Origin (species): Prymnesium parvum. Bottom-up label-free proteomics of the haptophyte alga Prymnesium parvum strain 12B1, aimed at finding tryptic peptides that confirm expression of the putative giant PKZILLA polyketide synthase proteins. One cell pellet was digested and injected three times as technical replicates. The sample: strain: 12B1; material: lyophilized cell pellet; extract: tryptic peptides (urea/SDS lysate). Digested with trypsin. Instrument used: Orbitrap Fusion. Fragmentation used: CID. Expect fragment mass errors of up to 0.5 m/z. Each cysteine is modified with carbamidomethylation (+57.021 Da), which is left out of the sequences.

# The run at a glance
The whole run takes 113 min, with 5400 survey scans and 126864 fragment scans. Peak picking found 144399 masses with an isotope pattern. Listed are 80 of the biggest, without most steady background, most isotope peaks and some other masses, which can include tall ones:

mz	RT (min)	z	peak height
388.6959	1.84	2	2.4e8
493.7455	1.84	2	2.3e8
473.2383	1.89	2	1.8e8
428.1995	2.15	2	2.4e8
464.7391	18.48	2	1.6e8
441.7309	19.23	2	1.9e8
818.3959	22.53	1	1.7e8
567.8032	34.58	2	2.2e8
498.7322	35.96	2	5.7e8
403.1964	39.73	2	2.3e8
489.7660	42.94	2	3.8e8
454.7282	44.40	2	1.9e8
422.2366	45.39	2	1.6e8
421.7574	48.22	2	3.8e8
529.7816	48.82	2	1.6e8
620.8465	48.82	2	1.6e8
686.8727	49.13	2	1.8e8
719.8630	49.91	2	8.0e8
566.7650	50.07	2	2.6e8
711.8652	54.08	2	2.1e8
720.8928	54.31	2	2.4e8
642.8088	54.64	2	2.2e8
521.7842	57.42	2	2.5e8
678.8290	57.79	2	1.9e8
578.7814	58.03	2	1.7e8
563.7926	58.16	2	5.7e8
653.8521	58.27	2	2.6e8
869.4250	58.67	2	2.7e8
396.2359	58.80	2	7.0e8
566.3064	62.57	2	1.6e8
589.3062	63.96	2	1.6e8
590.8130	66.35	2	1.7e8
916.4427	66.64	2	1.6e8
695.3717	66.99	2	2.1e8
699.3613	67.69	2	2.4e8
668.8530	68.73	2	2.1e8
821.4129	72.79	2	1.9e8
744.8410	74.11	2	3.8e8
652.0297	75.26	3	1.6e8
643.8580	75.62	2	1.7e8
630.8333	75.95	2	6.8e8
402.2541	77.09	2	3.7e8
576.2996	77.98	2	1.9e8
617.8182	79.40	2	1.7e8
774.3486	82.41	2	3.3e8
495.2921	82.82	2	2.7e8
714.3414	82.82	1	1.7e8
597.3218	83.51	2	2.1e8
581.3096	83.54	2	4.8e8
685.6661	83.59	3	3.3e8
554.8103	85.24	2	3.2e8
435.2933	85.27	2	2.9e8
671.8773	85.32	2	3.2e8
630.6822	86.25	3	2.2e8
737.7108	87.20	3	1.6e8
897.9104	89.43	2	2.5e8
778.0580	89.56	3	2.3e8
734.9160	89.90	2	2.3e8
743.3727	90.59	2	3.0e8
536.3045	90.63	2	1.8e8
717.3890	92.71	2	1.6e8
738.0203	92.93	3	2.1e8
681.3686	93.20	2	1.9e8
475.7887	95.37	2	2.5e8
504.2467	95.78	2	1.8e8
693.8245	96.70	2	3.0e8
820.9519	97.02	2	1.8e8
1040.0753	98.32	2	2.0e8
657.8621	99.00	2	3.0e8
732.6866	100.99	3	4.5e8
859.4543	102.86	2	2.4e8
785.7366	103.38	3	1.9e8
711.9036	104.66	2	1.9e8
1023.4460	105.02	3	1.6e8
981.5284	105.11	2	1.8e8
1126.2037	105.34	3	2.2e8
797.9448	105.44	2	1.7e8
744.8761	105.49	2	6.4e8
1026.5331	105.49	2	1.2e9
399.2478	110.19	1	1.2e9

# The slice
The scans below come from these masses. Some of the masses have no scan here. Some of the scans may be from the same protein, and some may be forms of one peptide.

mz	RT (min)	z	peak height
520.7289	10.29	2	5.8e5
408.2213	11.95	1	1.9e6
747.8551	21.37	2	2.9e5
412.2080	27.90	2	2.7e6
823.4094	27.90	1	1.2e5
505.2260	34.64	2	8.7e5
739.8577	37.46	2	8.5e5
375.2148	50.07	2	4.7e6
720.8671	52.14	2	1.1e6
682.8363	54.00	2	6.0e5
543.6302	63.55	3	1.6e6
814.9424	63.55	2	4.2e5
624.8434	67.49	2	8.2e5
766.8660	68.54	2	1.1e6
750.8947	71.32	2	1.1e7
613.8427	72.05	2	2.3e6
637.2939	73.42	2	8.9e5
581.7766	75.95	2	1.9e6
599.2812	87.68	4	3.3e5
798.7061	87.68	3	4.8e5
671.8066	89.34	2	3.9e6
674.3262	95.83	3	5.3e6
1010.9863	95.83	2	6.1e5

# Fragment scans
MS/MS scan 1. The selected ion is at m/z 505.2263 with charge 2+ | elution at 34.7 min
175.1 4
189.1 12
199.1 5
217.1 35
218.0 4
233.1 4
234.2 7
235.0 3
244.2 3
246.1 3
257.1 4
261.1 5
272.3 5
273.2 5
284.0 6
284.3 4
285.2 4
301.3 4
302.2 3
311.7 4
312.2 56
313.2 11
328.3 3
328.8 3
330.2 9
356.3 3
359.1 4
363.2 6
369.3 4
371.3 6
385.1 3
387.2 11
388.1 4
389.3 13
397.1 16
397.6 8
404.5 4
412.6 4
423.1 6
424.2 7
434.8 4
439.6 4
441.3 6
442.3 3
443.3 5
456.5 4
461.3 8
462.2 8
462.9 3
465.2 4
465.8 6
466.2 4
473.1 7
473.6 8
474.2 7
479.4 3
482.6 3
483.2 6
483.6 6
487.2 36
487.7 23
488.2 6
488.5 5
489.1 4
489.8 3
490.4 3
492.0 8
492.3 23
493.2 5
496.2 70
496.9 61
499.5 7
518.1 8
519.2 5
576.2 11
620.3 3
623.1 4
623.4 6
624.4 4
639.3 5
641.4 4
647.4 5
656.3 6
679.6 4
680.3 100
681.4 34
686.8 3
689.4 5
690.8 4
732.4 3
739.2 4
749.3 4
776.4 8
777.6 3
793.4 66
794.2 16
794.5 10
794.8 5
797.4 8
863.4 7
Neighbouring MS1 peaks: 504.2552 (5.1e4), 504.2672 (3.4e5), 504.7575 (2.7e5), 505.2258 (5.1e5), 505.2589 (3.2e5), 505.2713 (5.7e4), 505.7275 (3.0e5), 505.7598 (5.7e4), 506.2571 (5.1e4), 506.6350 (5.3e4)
Sequence: DTLGMEESK (prob. 99%)
From: Uncharacterized protein (AB1Y20_003908, A0AB34J558)
Marked peaks: 680.3 y6, 496.2 parent-H2O++, 793.4 y7, 312.2 b3-H2O or y5++, 217.1 b2, 681.4 y6 isotope, 492.3 y4, 397.1 y7++, 794.2 y7 isotope, 189.1 a2, 387.2 b4, 330.2 b3, 776.4 b7, 863.4 b8, 234.2 y2, 363.2 y3, 647.4 b6, 493.2 y4 isotope, 199.1 b2-H2O, 388.1 b4 isotope, 777.6 b7 isotope

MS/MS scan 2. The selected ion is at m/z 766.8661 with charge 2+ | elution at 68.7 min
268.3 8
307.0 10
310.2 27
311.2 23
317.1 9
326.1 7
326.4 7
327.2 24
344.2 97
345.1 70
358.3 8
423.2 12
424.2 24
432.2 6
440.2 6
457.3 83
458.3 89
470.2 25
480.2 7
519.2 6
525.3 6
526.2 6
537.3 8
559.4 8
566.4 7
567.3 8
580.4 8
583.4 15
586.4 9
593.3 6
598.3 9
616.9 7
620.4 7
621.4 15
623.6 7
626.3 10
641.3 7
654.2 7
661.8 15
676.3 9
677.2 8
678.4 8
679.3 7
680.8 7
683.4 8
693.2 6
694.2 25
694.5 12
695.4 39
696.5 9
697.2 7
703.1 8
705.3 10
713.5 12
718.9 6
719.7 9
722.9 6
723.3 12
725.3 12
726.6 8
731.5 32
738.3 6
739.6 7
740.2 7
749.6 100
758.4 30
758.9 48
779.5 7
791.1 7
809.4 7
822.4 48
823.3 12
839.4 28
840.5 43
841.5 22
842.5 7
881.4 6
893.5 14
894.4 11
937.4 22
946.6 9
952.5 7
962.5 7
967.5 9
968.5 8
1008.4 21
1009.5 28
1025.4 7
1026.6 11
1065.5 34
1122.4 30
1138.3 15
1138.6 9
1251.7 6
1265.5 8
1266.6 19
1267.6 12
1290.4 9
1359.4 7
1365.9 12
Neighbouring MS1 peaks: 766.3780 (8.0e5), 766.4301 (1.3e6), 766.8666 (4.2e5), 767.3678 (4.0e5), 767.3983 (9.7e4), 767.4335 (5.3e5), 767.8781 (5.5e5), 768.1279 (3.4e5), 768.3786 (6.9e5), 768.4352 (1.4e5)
Sequence: PAVQEDAQQYLDR (prob. 90%)
From: Uncharacterized protein (AB1Y20_000735, A0AB34K5N0)
Marked peaks: 822.4 y6, 839.4 b8, 1008.4 y8, 893.5 y7, 823.3 y6 isotope, 694.5 y5, 676.3 y5-H2O, 967.5 b9, 268.3 b3, 1265.5 y10, 566.4 y4, 693.2 b7-H2O, 525.3 b5

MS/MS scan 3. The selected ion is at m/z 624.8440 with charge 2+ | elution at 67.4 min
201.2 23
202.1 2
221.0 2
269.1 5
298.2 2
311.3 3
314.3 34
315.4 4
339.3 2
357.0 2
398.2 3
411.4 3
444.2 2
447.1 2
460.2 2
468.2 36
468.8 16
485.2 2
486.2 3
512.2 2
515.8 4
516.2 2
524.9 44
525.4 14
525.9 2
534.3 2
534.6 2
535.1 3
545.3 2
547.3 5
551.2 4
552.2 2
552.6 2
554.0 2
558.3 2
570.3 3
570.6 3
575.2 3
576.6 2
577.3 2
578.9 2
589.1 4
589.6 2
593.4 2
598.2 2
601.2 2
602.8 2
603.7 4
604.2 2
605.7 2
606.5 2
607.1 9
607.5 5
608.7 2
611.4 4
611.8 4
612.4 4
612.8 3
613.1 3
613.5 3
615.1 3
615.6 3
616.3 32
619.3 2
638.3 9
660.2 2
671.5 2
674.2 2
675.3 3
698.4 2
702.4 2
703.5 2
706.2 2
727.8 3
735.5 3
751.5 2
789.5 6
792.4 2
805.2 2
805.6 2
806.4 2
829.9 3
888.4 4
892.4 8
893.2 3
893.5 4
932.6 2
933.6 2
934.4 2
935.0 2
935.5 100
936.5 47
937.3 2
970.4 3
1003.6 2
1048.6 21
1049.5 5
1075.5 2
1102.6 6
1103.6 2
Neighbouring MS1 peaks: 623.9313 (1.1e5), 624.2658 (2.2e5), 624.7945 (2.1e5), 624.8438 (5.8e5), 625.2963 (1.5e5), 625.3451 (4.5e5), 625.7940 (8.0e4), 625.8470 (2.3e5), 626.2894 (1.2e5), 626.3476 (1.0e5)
Sequence: TVLPSLSSM(+15.99)AVK (prob. 99%)
From: Cation/H+ exchanger transmembrane domain-containing protein (AB1Y20_016835, A0AB34ID18)
Marked peaks: 935.5 y9, 936.5 y9 isotope, 524.9 y10++, 468.2 y9++, 314.3 b3, 616.3 parent-H2O++, 201.2 b2, 1048.6 y10, 638.3 y6, 1102.6 b11, 1049.5 y10 isotope, 611.4 b6, 551.2 y5, 411.4 b4, 698.4 b7, 932.6 b9, 1103.6 b11 isotope, 933.6 b9 isotope, 1003.6 b10

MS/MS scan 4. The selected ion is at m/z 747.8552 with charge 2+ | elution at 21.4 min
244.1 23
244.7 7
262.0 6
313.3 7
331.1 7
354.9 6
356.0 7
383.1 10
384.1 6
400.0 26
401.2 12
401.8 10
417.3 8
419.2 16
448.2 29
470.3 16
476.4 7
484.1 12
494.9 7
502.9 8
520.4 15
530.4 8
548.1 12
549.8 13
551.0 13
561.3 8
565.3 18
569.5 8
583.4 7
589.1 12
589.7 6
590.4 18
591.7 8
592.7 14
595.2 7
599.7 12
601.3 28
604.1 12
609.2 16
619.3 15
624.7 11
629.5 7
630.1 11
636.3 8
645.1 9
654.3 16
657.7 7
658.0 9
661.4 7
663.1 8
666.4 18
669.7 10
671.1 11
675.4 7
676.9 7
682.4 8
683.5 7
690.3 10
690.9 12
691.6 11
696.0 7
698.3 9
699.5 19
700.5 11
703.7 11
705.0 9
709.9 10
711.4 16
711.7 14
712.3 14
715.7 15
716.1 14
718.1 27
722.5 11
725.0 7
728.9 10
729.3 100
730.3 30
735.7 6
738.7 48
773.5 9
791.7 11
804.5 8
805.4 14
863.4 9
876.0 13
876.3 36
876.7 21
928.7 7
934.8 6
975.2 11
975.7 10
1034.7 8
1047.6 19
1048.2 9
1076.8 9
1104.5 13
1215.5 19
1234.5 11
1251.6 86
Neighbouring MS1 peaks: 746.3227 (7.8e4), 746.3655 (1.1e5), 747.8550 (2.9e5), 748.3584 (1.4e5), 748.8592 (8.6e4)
Sequence: TTSETVATQQGM(+15.99)PK (prob. 99%)
From: Cation/H+ exchanger transmembrane domain-containing protein (AB1Y20_016835, A0AB34ID18)
Marked peaks: 1251.6 b12, 738.7 parent-H2O++, 876.3 y8, 448.2 y4, 601.3 b6-H2O, 244.1 y2, 1047.6 b10, 419.2 b4, 520.4 b5, 619.3 b6, 805.4 y7, 1104.5 b11, 401.2 b4-H2O, 1234.5 b12-NH3, 975.7 y9, 690.3 b7, 262.0 a3

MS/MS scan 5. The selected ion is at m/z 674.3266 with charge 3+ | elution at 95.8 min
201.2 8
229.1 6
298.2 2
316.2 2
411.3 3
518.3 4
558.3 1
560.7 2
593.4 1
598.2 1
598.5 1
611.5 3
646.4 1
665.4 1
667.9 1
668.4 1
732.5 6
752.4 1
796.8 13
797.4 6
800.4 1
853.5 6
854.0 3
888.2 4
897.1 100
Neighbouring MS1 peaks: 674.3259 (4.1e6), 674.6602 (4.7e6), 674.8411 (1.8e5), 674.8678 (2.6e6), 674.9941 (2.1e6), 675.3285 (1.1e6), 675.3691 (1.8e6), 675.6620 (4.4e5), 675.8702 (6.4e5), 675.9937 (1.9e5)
Sequence: DISLEELTMEDKVDEVR (prob. 99%)
From: Cation/H+ exchanger transmembrane domain-containing protein (AB1Y20_016835, A0AB34ID18)
Marked peaks: 897.1 y15++, 796.8 y13++, 201.2 a2, 853.5 y14++, 732.5 y12++, 229.1 b2, 518.3 y4, 611.5 y10++, 411.3 b4-H2O, 560.7 y9++, 316.2 b3, 558.3 b5, 800.4 b7

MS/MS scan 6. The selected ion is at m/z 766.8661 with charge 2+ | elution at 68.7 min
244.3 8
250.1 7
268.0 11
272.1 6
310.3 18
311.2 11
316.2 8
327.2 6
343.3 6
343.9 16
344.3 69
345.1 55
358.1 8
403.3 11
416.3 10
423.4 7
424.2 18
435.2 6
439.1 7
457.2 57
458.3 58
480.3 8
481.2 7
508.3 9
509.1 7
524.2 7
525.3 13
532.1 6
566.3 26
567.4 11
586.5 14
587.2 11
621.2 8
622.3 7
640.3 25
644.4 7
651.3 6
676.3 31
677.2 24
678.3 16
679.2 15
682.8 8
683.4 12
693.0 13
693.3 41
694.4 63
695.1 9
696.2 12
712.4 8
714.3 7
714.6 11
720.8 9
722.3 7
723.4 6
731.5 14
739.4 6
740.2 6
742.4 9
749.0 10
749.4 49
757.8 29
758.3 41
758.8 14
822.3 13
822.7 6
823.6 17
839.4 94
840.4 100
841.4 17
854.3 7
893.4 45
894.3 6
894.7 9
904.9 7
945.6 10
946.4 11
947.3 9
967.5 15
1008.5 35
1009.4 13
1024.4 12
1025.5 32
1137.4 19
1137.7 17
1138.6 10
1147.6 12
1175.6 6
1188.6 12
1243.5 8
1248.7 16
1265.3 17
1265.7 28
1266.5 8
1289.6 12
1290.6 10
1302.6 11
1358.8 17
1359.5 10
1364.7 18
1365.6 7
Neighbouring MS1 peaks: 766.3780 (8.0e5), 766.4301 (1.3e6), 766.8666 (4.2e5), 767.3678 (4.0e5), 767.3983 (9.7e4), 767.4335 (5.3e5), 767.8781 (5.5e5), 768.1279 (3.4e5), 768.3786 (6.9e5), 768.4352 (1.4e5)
Same precursor as scan 2 and at about the same time. Shared peaks include scan 2's b5, b8, b9, y4, y5, y7, y8 and y10.
Sequence: PAVQEDAQQYLDR (prob. 99%)
From: Uncharacterized protein (AB1Y20_000735, A0AB34K5N0)
Marked peaks: 839.4 b8, 694.4 y5, 893.4 y7, 693.3 b7-H2O, 758.3 parent-H2O++, 1008.5 y8, 1265.7 y10, 566.3 y4, 640.3 b6, 1137.4 y9, 1364.7 y11, 1358.8 b12, 967.5 b9, 822.3 y6 or b8-NH3, 525.3 b5, 1009.4 y8 isotope, 403.3 y3, 567.4 y4 isotope, 508.3 b5-NH3, 682.8 y11++, 1266.5 y10 isotope, 1243.5 b11, 1365.6 y11 isotope, 250.1 b3-H2O, 894.3 y7 isotope, 272.1 y2-H2O

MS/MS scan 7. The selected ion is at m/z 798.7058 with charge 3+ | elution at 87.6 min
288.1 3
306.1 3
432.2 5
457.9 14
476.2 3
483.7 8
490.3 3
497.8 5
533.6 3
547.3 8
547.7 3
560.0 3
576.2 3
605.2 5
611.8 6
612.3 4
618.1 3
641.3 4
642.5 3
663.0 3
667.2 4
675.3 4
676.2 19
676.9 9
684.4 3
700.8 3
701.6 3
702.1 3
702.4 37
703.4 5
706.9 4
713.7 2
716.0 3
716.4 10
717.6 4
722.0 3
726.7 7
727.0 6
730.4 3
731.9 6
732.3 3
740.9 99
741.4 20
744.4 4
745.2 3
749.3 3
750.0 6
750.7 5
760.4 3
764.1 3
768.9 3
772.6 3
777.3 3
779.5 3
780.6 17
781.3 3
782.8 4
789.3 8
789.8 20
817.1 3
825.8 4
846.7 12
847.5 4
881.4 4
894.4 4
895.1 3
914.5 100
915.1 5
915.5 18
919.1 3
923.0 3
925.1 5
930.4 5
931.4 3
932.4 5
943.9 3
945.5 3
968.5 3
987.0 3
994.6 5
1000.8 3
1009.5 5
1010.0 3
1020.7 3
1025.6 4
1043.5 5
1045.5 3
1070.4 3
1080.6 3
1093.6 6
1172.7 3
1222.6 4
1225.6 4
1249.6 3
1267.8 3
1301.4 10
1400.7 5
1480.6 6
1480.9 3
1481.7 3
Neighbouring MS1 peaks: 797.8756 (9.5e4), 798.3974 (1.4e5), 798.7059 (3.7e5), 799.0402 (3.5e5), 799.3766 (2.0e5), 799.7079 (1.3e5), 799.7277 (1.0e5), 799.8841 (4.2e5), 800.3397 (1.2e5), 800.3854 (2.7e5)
Sequence: FSAAMVHHIVEEEPDPSNWAK (prob. 99%)
From: Cation/H+ exchanger transmembrane domain-containing protein (AB1Y20_016835, A0AB34ID18)
Marked peaks: 914.5 y8, 740.9 b13++, 702.4 y6, 789.8 b14++, 676.2 b12++, 780.6 b14-H2O++, 457.9 y8++, 846.7 b15++, 1301.4 y11, 716.4 a7, 547.3 b10++, 1480.6 b13, 1093.6 b10, 1400.7 y12, 994.6 b9, 703.4 y6 isotope, 1009.5 y17++, 1043.5 y9, 881.4 b8, 744.4 b7, 1222.6 b11, 306.1 b3, 1172.7 y10, 490.3 b5-H2O, 684.4 y6-H2O

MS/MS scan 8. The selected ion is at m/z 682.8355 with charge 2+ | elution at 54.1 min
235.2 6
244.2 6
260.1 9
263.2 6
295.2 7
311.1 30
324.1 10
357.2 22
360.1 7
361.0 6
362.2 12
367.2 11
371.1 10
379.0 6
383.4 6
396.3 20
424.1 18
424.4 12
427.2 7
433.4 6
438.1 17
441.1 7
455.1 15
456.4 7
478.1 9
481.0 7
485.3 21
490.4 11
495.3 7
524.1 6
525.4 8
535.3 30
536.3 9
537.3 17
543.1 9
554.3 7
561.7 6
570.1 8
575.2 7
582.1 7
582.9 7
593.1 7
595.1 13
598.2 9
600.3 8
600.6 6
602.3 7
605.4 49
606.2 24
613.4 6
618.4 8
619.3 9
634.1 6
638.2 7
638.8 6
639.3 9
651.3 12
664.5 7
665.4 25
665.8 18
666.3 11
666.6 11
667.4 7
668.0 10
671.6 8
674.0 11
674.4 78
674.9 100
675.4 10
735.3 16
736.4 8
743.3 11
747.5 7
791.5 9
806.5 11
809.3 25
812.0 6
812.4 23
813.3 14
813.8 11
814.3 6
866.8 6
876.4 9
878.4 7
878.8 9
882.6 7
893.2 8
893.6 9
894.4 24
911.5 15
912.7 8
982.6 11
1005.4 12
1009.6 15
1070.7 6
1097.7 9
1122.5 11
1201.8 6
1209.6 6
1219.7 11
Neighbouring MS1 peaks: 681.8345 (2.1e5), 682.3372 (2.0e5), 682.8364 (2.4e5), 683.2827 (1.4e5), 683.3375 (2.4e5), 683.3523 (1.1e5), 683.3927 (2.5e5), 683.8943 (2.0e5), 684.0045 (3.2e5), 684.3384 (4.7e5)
Sequence: unidentified

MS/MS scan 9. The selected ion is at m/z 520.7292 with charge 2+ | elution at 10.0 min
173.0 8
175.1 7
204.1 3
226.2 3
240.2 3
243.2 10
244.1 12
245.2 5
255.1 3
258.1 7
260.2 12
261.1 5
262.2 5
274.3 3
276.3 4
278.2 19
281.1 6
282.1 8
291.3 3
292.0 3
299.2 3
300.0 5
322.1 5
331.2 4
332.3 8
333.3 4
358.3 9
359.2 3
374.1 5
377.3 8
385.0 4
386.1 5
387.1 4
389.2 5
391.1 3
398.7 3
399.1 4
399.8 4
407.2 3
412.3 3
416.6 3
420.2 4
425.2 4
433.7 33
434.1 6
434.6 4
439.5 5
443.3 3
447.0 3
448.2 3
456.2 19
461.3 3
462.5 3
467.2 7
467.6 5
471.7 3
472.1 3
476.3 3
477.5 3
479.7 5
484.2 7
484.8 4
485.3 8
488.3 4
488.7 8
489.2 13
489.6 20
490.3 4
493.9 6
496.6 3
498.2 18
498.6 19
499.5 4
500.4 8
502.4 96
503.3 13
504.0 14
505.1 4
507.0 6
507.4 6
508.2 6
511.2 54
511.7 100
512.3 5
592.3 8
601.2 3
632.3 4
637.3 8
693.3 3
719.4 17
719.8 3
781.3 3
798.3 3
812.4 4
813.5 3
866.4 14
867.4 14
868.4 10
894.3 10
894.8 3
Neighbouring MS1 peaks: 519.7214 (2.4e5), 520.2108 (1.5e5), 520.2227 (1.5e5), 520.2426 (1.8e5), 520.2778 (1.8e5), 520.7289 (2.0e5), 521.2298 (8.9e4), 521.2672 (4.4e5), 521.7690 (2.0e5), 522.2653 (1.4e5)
Sequence: SSM(+15.99)SDQELK (prob. 99%)
From: Cation/H+ exchanger transmembrane domain-containing protein (AB1Y20_016835, A0AB34ID18)
Marked peaks: 511.7 parent-H2O++, 433.7 y7++, 719.4 y6, 866.4 y7, 260.2 y2, 894.3 b8, 243.2 y2-NH3, 175.1 b2, 389.2 y3, 322.1 b3, 632.3 y5, 781.3 b7

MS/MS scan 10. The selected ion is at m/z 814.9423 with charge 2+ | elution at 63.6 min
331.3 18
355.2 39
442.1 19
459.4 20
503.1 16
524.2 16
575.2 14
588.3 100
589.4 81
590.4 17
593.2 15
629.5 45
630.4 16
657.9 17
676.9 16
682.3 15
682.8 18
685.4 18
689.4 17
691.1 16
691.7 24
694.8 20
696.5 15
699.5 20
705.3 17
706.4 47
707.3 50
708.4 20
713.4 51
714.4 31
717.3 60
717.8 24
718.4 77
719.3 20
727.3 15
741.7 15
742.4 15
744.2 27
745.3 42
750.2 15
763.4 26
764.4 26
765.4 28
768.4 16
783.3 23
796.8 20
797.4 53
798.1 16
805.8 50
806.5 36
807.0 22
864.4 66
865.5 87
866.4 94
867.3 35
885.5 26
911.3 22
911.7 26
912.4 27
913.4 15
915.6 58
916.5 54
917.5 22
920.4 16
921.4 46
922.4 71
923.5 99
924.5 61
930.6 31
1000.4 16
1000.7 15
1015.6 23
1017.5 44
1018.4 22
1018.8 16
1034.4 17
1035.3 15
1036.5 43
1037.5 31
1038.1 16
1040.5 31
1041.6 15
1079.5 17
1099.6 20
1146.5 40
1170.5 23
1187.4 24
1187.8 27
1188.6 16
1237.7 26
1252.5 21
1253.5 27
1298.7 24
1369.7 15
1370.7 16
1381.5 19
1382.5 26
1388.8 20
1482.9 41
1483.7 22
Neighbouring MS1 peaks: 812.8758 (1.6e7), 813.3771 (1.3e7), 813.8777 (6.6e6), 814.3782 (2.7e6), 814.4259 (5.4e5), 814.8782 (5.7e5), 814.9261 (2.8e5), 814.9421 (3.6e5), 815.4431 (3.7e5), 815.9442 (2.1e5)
Sequence: KLLQESGEDVAQAIK (prob. 99%)
From: Cation/H+ exchanger transmembrane domain-containing protein (AB1Y20_016835, A0AB34ID18)
Marked peaks: 805.8 parent-H2O++, 629.5 y6, 1017.5 y10, 1482.9 b14, 1146.5 y11, 355.2 b3, 930.6 y9, 744.2 y7, 885.5 b8, 1298.7 b12, 1170.5 b11, 1018.4 y10 isotope, 699.5 b6, 1099.6 b10, 459.4 y4, 331.3 y3, 1370.7 y13-NH3, 1000.4 b9, 630.4 y6 isotope, 682.3 b6-NH3, 1369.7 b13, 727.3 y7-NH3

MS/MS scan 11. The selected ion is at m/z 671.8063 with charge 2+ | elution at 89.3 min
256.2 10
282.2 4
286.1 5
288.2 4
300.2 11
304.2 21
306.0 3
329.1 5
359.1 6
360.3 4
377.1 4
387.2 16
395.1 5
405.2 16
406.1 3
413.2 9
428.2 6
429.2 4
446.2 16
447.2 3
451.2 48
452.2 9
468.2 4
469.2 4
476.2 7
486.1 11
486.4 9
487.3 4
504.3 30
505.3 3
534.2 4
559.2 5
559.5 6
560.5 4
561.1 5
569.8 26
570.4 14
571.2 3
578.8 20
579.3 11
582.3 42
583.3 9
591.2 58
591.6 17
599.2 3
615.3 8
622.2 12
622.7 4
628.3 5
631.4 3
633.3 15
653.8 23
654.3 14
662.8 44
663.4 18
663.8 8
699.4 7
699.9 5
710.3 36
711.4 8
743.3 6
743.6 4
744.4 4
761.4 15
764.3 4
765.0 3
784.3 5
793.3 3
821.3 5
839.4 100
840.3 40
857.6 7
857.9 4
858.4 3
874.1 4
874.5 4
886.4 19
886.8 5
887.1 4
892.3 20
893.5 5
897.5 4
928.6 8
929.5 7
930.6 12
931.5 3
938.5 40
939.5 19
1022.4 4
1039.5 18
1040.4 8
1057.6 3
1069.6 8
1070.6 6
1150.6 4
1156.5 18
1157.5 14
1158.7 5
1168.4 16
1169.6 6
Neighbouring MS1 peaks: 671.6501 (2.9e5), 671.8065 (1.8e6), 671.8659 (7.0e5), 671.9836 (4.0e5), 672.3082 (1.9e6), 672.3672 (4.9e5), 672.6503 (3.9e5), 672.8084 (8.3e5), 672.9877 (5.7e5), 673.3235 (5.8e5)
Sequence: VSSMVEQMFER (prob. 99%)
From: Uncharacterized protein (AB1Y20_003908, A0AB34J558)
Marked peaks: 839.4 y6, 451.2 y3, 662.8 parent-H2O++, 582.3 y4, 938.5 y7, 840.3 y6 isotope, 710.3 y5, 504.3 b5, 304.2 y2, 892.3 b8, 578.8 y9++, 939.5 y7 isotope, 1156.5 y9, 1039.5 b9, 1168.4 b10, 405.2 b4, 387.2 b4-H2O, 761.4 b7, 633.3 b6, 1157.5 y9 isotope, 622.2 y10++, 256.2 b3-H2O, 583.3 y4 isotope, 452.2 y3 isotope, 1040.4 b9 isotope, 711.4 y5 isotope, 1069.6 y8, 615.3 b6-H2O, 476.2 a5, 1070.6 y8 isotope, 743.3 b7-H2O, 1169.6 b10 isotope, 893.5 b8 isotope, 821.3 y6-H2O, 286.1 y2-H2O, 1022.4 b9-NH3, 377.1 a4, 1150.6 b10-H2O, 406.1 b4 isotope, 505.3 b5 isotope

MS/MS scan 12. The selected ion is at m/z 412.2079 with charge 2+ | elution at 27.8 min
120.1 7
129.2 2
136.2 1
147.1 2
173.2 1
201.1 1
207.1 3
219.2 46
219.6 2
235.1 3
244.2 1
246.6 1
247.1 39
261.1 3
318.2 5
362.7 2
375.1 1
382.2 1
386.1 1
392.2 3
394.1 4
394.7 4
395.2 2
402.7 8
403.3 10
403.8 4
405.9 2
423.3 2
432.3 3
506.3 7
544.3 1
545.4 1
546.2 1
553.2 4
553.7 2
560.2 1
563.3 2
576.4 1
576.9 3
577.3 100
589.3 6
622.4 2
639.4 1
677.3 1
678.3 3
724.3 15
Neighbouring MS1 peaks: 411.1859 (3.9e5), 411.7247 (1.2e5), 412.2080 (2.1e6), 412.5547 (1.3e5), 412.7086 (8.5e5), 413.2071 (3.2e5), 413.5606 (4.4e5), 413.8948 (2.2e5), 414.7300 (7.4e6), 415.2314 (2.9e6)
Sequence: VFANMNK (prob. 99%)
From: Uncharacterized protein (AB1Y20_003908, A0AB34J558)
Marked peaks: 577.3 y5, 219.2 a2, 247.1 b2, 724.3 y6, 403.3 parent-H2O++, 506.3 y4, 120.1 imm F, 318.2 b3, 261.1 y2, 432.3 b4, 392.2 y3, 147.1 y1, 129.2 y1-H2O, 563.3 b5

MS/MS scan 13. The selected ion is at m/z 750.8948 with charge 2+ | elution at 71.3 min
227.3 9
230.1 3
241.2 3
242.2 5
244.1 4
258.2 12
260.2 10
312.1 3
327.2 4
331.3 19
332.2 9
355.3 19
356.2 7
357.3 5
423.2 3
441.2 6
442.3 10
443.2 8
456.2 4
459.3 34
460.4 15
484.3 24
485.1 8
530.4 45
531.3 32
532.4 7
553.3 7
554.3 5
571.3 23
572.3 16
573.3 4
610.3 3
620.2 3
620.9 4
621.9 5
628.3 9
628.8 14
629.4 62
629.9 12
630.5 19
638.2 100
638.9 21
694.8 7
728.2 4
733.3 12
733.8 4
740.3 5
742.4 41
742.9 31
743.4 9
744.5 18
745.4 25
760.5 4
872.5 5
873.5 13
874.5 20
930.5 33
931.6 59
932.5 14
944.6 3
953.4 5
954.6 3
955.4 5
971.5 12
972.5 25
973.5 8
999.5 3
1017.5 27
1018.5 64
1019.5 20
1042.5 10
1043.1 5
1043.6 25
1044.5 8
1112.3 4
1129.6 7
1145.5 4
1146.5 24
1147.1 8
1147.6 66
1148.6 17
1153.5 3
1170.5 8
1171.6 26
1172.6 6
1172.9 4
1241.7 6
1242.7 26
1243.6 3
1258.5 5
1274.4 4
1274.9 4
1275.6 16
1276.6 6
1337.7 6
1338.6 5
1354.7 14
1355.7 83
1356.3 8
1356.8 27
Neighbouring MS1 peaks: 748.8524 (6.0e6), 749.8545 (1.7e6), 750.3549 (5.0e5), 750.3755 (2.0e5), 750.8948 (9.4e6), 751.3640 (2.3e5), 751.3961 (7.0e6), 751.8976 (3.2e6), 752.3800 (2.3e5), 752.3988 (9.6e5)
Against scan 10, the neutral mass is about 128.10 Da lighter. Shared peaks include that scan's y3, y4, y6, y7, y9, y10 and y11. Moved by the same mass: that scan's b3 to 227.3 (b2 here), b6 to 571.3 (b5 here), b9 to 872.5 (b8 here), b10 to 971.5 (b9 here), b11 to 1042.5 (b10 here).
Sequence: LLQESGEDVAQAIK (prob. 99%)
From: Cation/H+ exchanger transmembrane domain-containing protein (AB1Y20_016835, A0AB34ID18)
Marked peaks: 638.2 y12++, 629.4 y6, 530.4 y5, 742.4 parent-H2O++, 459.3 y4, 930.5 y9, 1017.5 y10, 484.3 b4, 1146.5 y11, 571.3 b5, 331.3 y3, 355.3 b3, 744.5 y7, 1354.7 b13, 873.5 y8, 971.5 b9, 260.2 y2, 1042.5 b10, 442.3 y4-NH3, 227.3 b2, 628.3 b6, 485.1 b4 isotope, 1170.5 b11, 553.3 b5-H2O, 1129.6 y11-NH3, 1337.7 b13-NH3, 441.2 y4-H2O, 1241.7 b12, 1338.6 b13-NH3 isotope, 953.4 b9-H2O, 242.2 y2-H2O, 740.3 b7-NH3, 872.5 b8, 456.2 a4, 327.2 a3, 1153.5 b11-NH3, 610.3 b6-H2O, 999.5 y10-H2O

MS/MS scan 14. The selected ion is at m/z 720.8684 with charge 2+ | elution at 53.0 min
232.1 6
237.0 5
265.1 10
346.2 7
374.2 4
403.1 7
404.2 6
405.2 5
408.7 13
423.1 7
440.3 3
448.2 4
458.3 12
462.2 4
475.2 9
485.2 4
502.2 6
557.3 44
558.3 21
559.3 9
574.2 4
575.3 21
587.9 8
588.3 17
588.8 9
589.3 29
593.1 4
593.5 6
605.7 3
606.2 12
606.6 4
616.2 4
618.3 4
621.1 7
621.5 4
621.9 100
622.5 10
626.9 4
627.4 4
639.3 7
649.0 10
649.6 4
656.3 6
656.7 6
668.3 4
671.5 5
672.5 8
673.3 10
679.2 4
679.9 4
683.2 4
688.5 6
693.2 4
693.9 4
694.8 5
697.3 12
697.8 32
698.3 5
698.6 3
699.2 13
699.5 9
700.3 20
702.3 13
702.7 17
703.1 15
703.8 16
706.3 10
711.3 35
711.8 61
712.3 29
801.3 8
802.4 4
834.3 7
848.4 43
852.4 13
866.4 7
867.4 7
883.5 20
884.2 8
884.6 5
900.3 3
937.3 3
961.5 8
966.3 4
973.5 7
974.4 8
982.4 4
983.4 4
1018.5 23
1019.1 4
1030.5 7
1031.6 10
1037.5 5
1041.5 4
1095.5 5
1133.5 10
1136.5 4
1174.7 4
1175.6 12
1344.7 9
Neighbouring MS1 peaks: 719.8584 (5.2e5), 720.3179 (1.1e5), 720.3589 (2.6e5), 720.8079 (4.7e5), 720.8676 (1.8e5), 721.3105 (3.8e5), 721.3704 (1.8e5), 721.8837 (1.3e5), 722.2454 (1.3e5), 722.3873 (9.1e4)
Sequence: no confident match

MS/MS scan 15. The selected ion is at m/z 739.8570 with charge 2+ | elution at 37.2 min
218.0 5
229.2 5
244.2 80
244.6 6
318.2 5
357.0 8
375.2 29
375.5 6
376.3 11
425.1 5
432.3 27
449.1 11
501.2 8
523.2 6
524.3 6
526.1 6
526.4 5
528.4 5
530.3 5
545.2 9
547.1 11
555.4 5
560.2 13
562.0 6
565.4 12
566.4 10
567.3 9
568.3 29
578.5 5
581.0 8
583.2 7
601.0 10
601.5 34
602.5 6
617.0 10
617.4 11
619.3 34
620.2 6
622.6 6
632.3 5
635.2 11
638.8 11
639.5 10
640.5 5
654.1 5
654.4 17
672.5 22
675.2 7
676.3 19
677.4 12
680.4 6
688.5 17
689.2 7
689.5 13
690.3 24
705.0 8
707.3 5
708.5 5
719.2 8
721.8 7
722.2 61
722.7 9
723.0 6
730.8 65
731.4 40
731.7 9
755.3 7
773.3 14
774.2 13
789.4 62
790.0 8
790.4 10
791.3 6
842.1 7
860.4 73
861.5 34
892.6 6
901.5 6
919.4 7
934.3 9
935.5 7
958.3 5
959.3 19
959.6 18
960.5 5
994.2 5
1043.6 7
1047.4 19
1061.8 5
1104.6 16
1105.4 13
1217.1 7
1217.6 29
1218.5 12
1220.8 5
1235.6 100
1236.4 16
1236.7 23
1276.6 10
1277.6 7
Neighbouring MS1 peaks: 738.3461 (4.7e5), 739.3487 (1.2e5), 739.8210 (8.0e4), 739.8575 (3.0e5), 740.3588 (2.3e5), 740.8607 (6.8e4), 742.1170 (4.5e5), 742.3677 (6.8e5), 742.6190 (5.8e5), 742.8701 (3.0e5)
Relative to scan 4, this peptide measures about 16.00 Da lighter. Shared peaks include that scan's b6, b7, b10, b11 and y2. Moved by the same mass: that scan's b12 to 1235.6, y4 to 432.3, y7 to 789.4, y8 to 860.4, y9 to 959.6.
Sequence: TTSETVATQQGMPK (prob. 99%)
From: Cation/H+ exchanger transmembrane domain-containing protein (AB1Y20_016835, A0AB34ID18)
Marked peaks: 1235.6 b12, 244.2 y2, 860.4 y8, 730.8 parent-H2O++, 789.4 y7, 861.5 y8 isotope, 619.3 b6, 375.2 y3, 1217.6 b12-H2O, 432.3 y4, 690.3 b7, 1047.4 b10, 959.6 y9, 688.5 y6, 1236.4 b12 isotope, 1104.6 b11, 773.3 b8-H2O, 1105.4 b11 isotope, 560.2 y5, 638.8 y12++, 1276.6 y12, 919.4 b9, 1043.6 y10-NH3, 1277.6 y12 isotope, 620.2 b6 isotope, 901.5 b9-H2O, 960.5 y9 isotope

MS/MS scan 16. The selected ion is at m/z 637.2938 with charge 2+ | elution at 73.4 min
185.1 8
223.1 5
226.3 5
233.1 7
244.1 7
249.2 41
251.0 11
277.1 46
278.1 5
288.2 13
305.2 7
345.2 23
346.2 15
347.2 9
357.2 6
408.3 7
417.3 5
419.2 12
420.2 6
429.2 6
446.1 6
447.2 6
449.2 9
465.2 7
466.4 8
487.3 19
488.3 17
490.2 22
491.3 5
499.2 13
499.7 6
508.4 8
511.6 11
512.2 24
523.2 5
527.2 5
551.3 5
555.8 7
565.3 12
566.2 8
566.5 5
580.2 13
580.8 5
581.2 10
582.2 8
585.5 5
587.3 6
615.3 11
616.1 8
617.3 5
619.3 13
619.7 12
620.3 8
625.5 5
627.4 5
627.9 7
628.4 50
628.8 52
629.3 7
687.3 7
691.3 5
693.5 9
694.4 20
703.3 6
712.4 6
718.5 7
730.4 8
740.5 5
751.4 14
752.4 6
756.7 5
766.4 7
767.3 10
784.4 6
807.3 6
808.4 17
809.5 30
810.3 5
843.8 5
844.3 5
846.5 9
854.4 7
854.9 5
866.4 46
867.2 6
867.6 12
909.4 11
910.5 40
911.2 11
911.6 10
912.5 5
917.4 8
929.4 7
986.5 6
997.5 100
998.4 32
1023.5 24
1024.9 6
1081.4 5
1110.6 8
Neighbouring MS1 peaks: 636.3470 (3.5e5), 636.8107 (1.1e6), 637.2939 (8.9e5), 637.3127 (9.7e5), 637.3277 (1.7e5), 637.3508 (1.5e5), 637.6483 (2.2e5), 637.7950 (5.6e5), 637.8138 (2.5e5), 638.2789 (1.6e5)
Sequence: YLMDNFANSAK (prob. 99%)
From: Uncharacterized protein (AB1Y20_000735, A0AB34K5N0)
Marked peaks: 997.5 y9, 628.8 parent-H2O++, 277.1 b2, 866.4 y8, 249.2 a2, 998.4 y9 isotope, 490.2 y5, 751.4 y7, 499.2 y9++, 288.2 y3-NH3, 619.3 y6-H2O or b5-H2O, 419.2 y4, 767.3 b6-NH3, 1110.6 y10, 305.2 y3, 408.3 b3, 766.4 b6-H2O, 784.4 b6, 752.4 y7 isotope, 523.2 b4, 491.3 y5 isotope

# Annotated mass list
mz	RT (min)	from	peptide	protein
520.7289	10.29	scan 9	SSM(+15.99)SDQELK	Cation/H+ exchanger transmembrane domain-containing protein (A0AB34ID18)
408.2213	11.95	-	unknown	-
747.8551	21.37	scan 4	TTSETVATQQGM(+15.99)PK	Cation/H+ exchanger transmembrane domain-containing protein (A0AB34ID18)
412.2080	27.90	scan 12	VFANMNK	Uncharacterized protein (A0AB34J558)
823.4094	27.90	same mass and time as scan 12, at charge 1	VFANMNK	Uncharacterized protein (A0AB34J558)
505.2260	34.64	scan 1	DTLGMEESK	Uncharacterized protein (A0AB34J558)
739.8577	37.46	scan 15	TTSETVATQQGMPK	Cation/H+ exchanger transmembrane domain-containing protein (A0AB34ID18)
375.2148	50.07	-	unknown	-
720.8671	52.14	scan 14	unknown	-
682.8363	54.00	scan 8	unknown	-
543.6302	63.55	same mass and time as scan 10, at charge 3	KLLQESGEDVAQAIK	Cation/H+ exchanger transmembrane domain-containing protein (A0AB34ID18)
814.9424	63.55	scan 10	KLLQESGEDVAQAIK	Cation/H+ exchanger transmembrane domain-containing protein (A0AB34ID18)
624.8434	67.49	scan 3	TVLPSLSSM(+15.99)AVK	Cation/H+ exchanger transmembrane domain-containing protein (A0AB34ID18)
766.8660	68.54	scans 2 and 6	PAVQEDAQQYLDR	Uncharacterized protein (A0AB34K5N0)
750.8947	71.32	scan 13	LLQESGEDVAQAIK	Cation/H+ exchanger transmembrane domain-containing protein (A0AB34ID18)
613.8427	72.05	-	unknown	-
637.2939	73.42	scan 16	YLMDNFANSAK	Uncharacterized protein (A0AB34K5N0)
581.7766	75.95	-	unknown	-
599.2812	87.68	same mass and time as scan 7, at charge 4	FSAAMVHHIVEEEPDPSNWAK	Cation/H+ exchanger transmembrane domain-containing protein (A0AB34ID18)
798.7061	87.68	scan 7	FSAAMVHHIVEEEPDPSNWAK	Cation/H+ exchanger transmembrane domain-containing protein (A0AB34ID18)
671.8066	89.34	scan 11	VSSMVEQMFER	Uncharacterized protein (A0AB34J558)
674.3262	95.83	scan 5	DISLEELTMEDKVDEVR	Cation/H+ exchanger transmembrane domain-containing protein (A0AB34ID18)
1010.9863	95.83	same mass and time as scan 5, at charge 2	DISLEELTMEDKVDEVR	Cation/H+ exchanger transmembrane domain-containing protein (A0AB34ID18)

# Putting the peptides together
- Scans 1, 11 and 12: 3 peptides of Uncharacterized protein (AB1Y20_003908, A0AB34J558). These scans cover residues 798-804, 854-862 and 875-885 of its 1054 residues.
- Scans 2, 6 and 16: 2 peptides of Uncharacterized protein (AB1Y20_000735, A0AB34K5N0). These scans cover residues 2-14 and 43-53 of its 197 residues.
- Scans 3, 4, 5, 7, 9, 10, 13 and 15: 7 peptides of Cation/H+ exchanger transmembrane domain-containing protein (AB1Y20_016835, A0AB34ID18). These scans cover residues 414-427, 573-593, 611-619 and 624-667 of its 675 residues.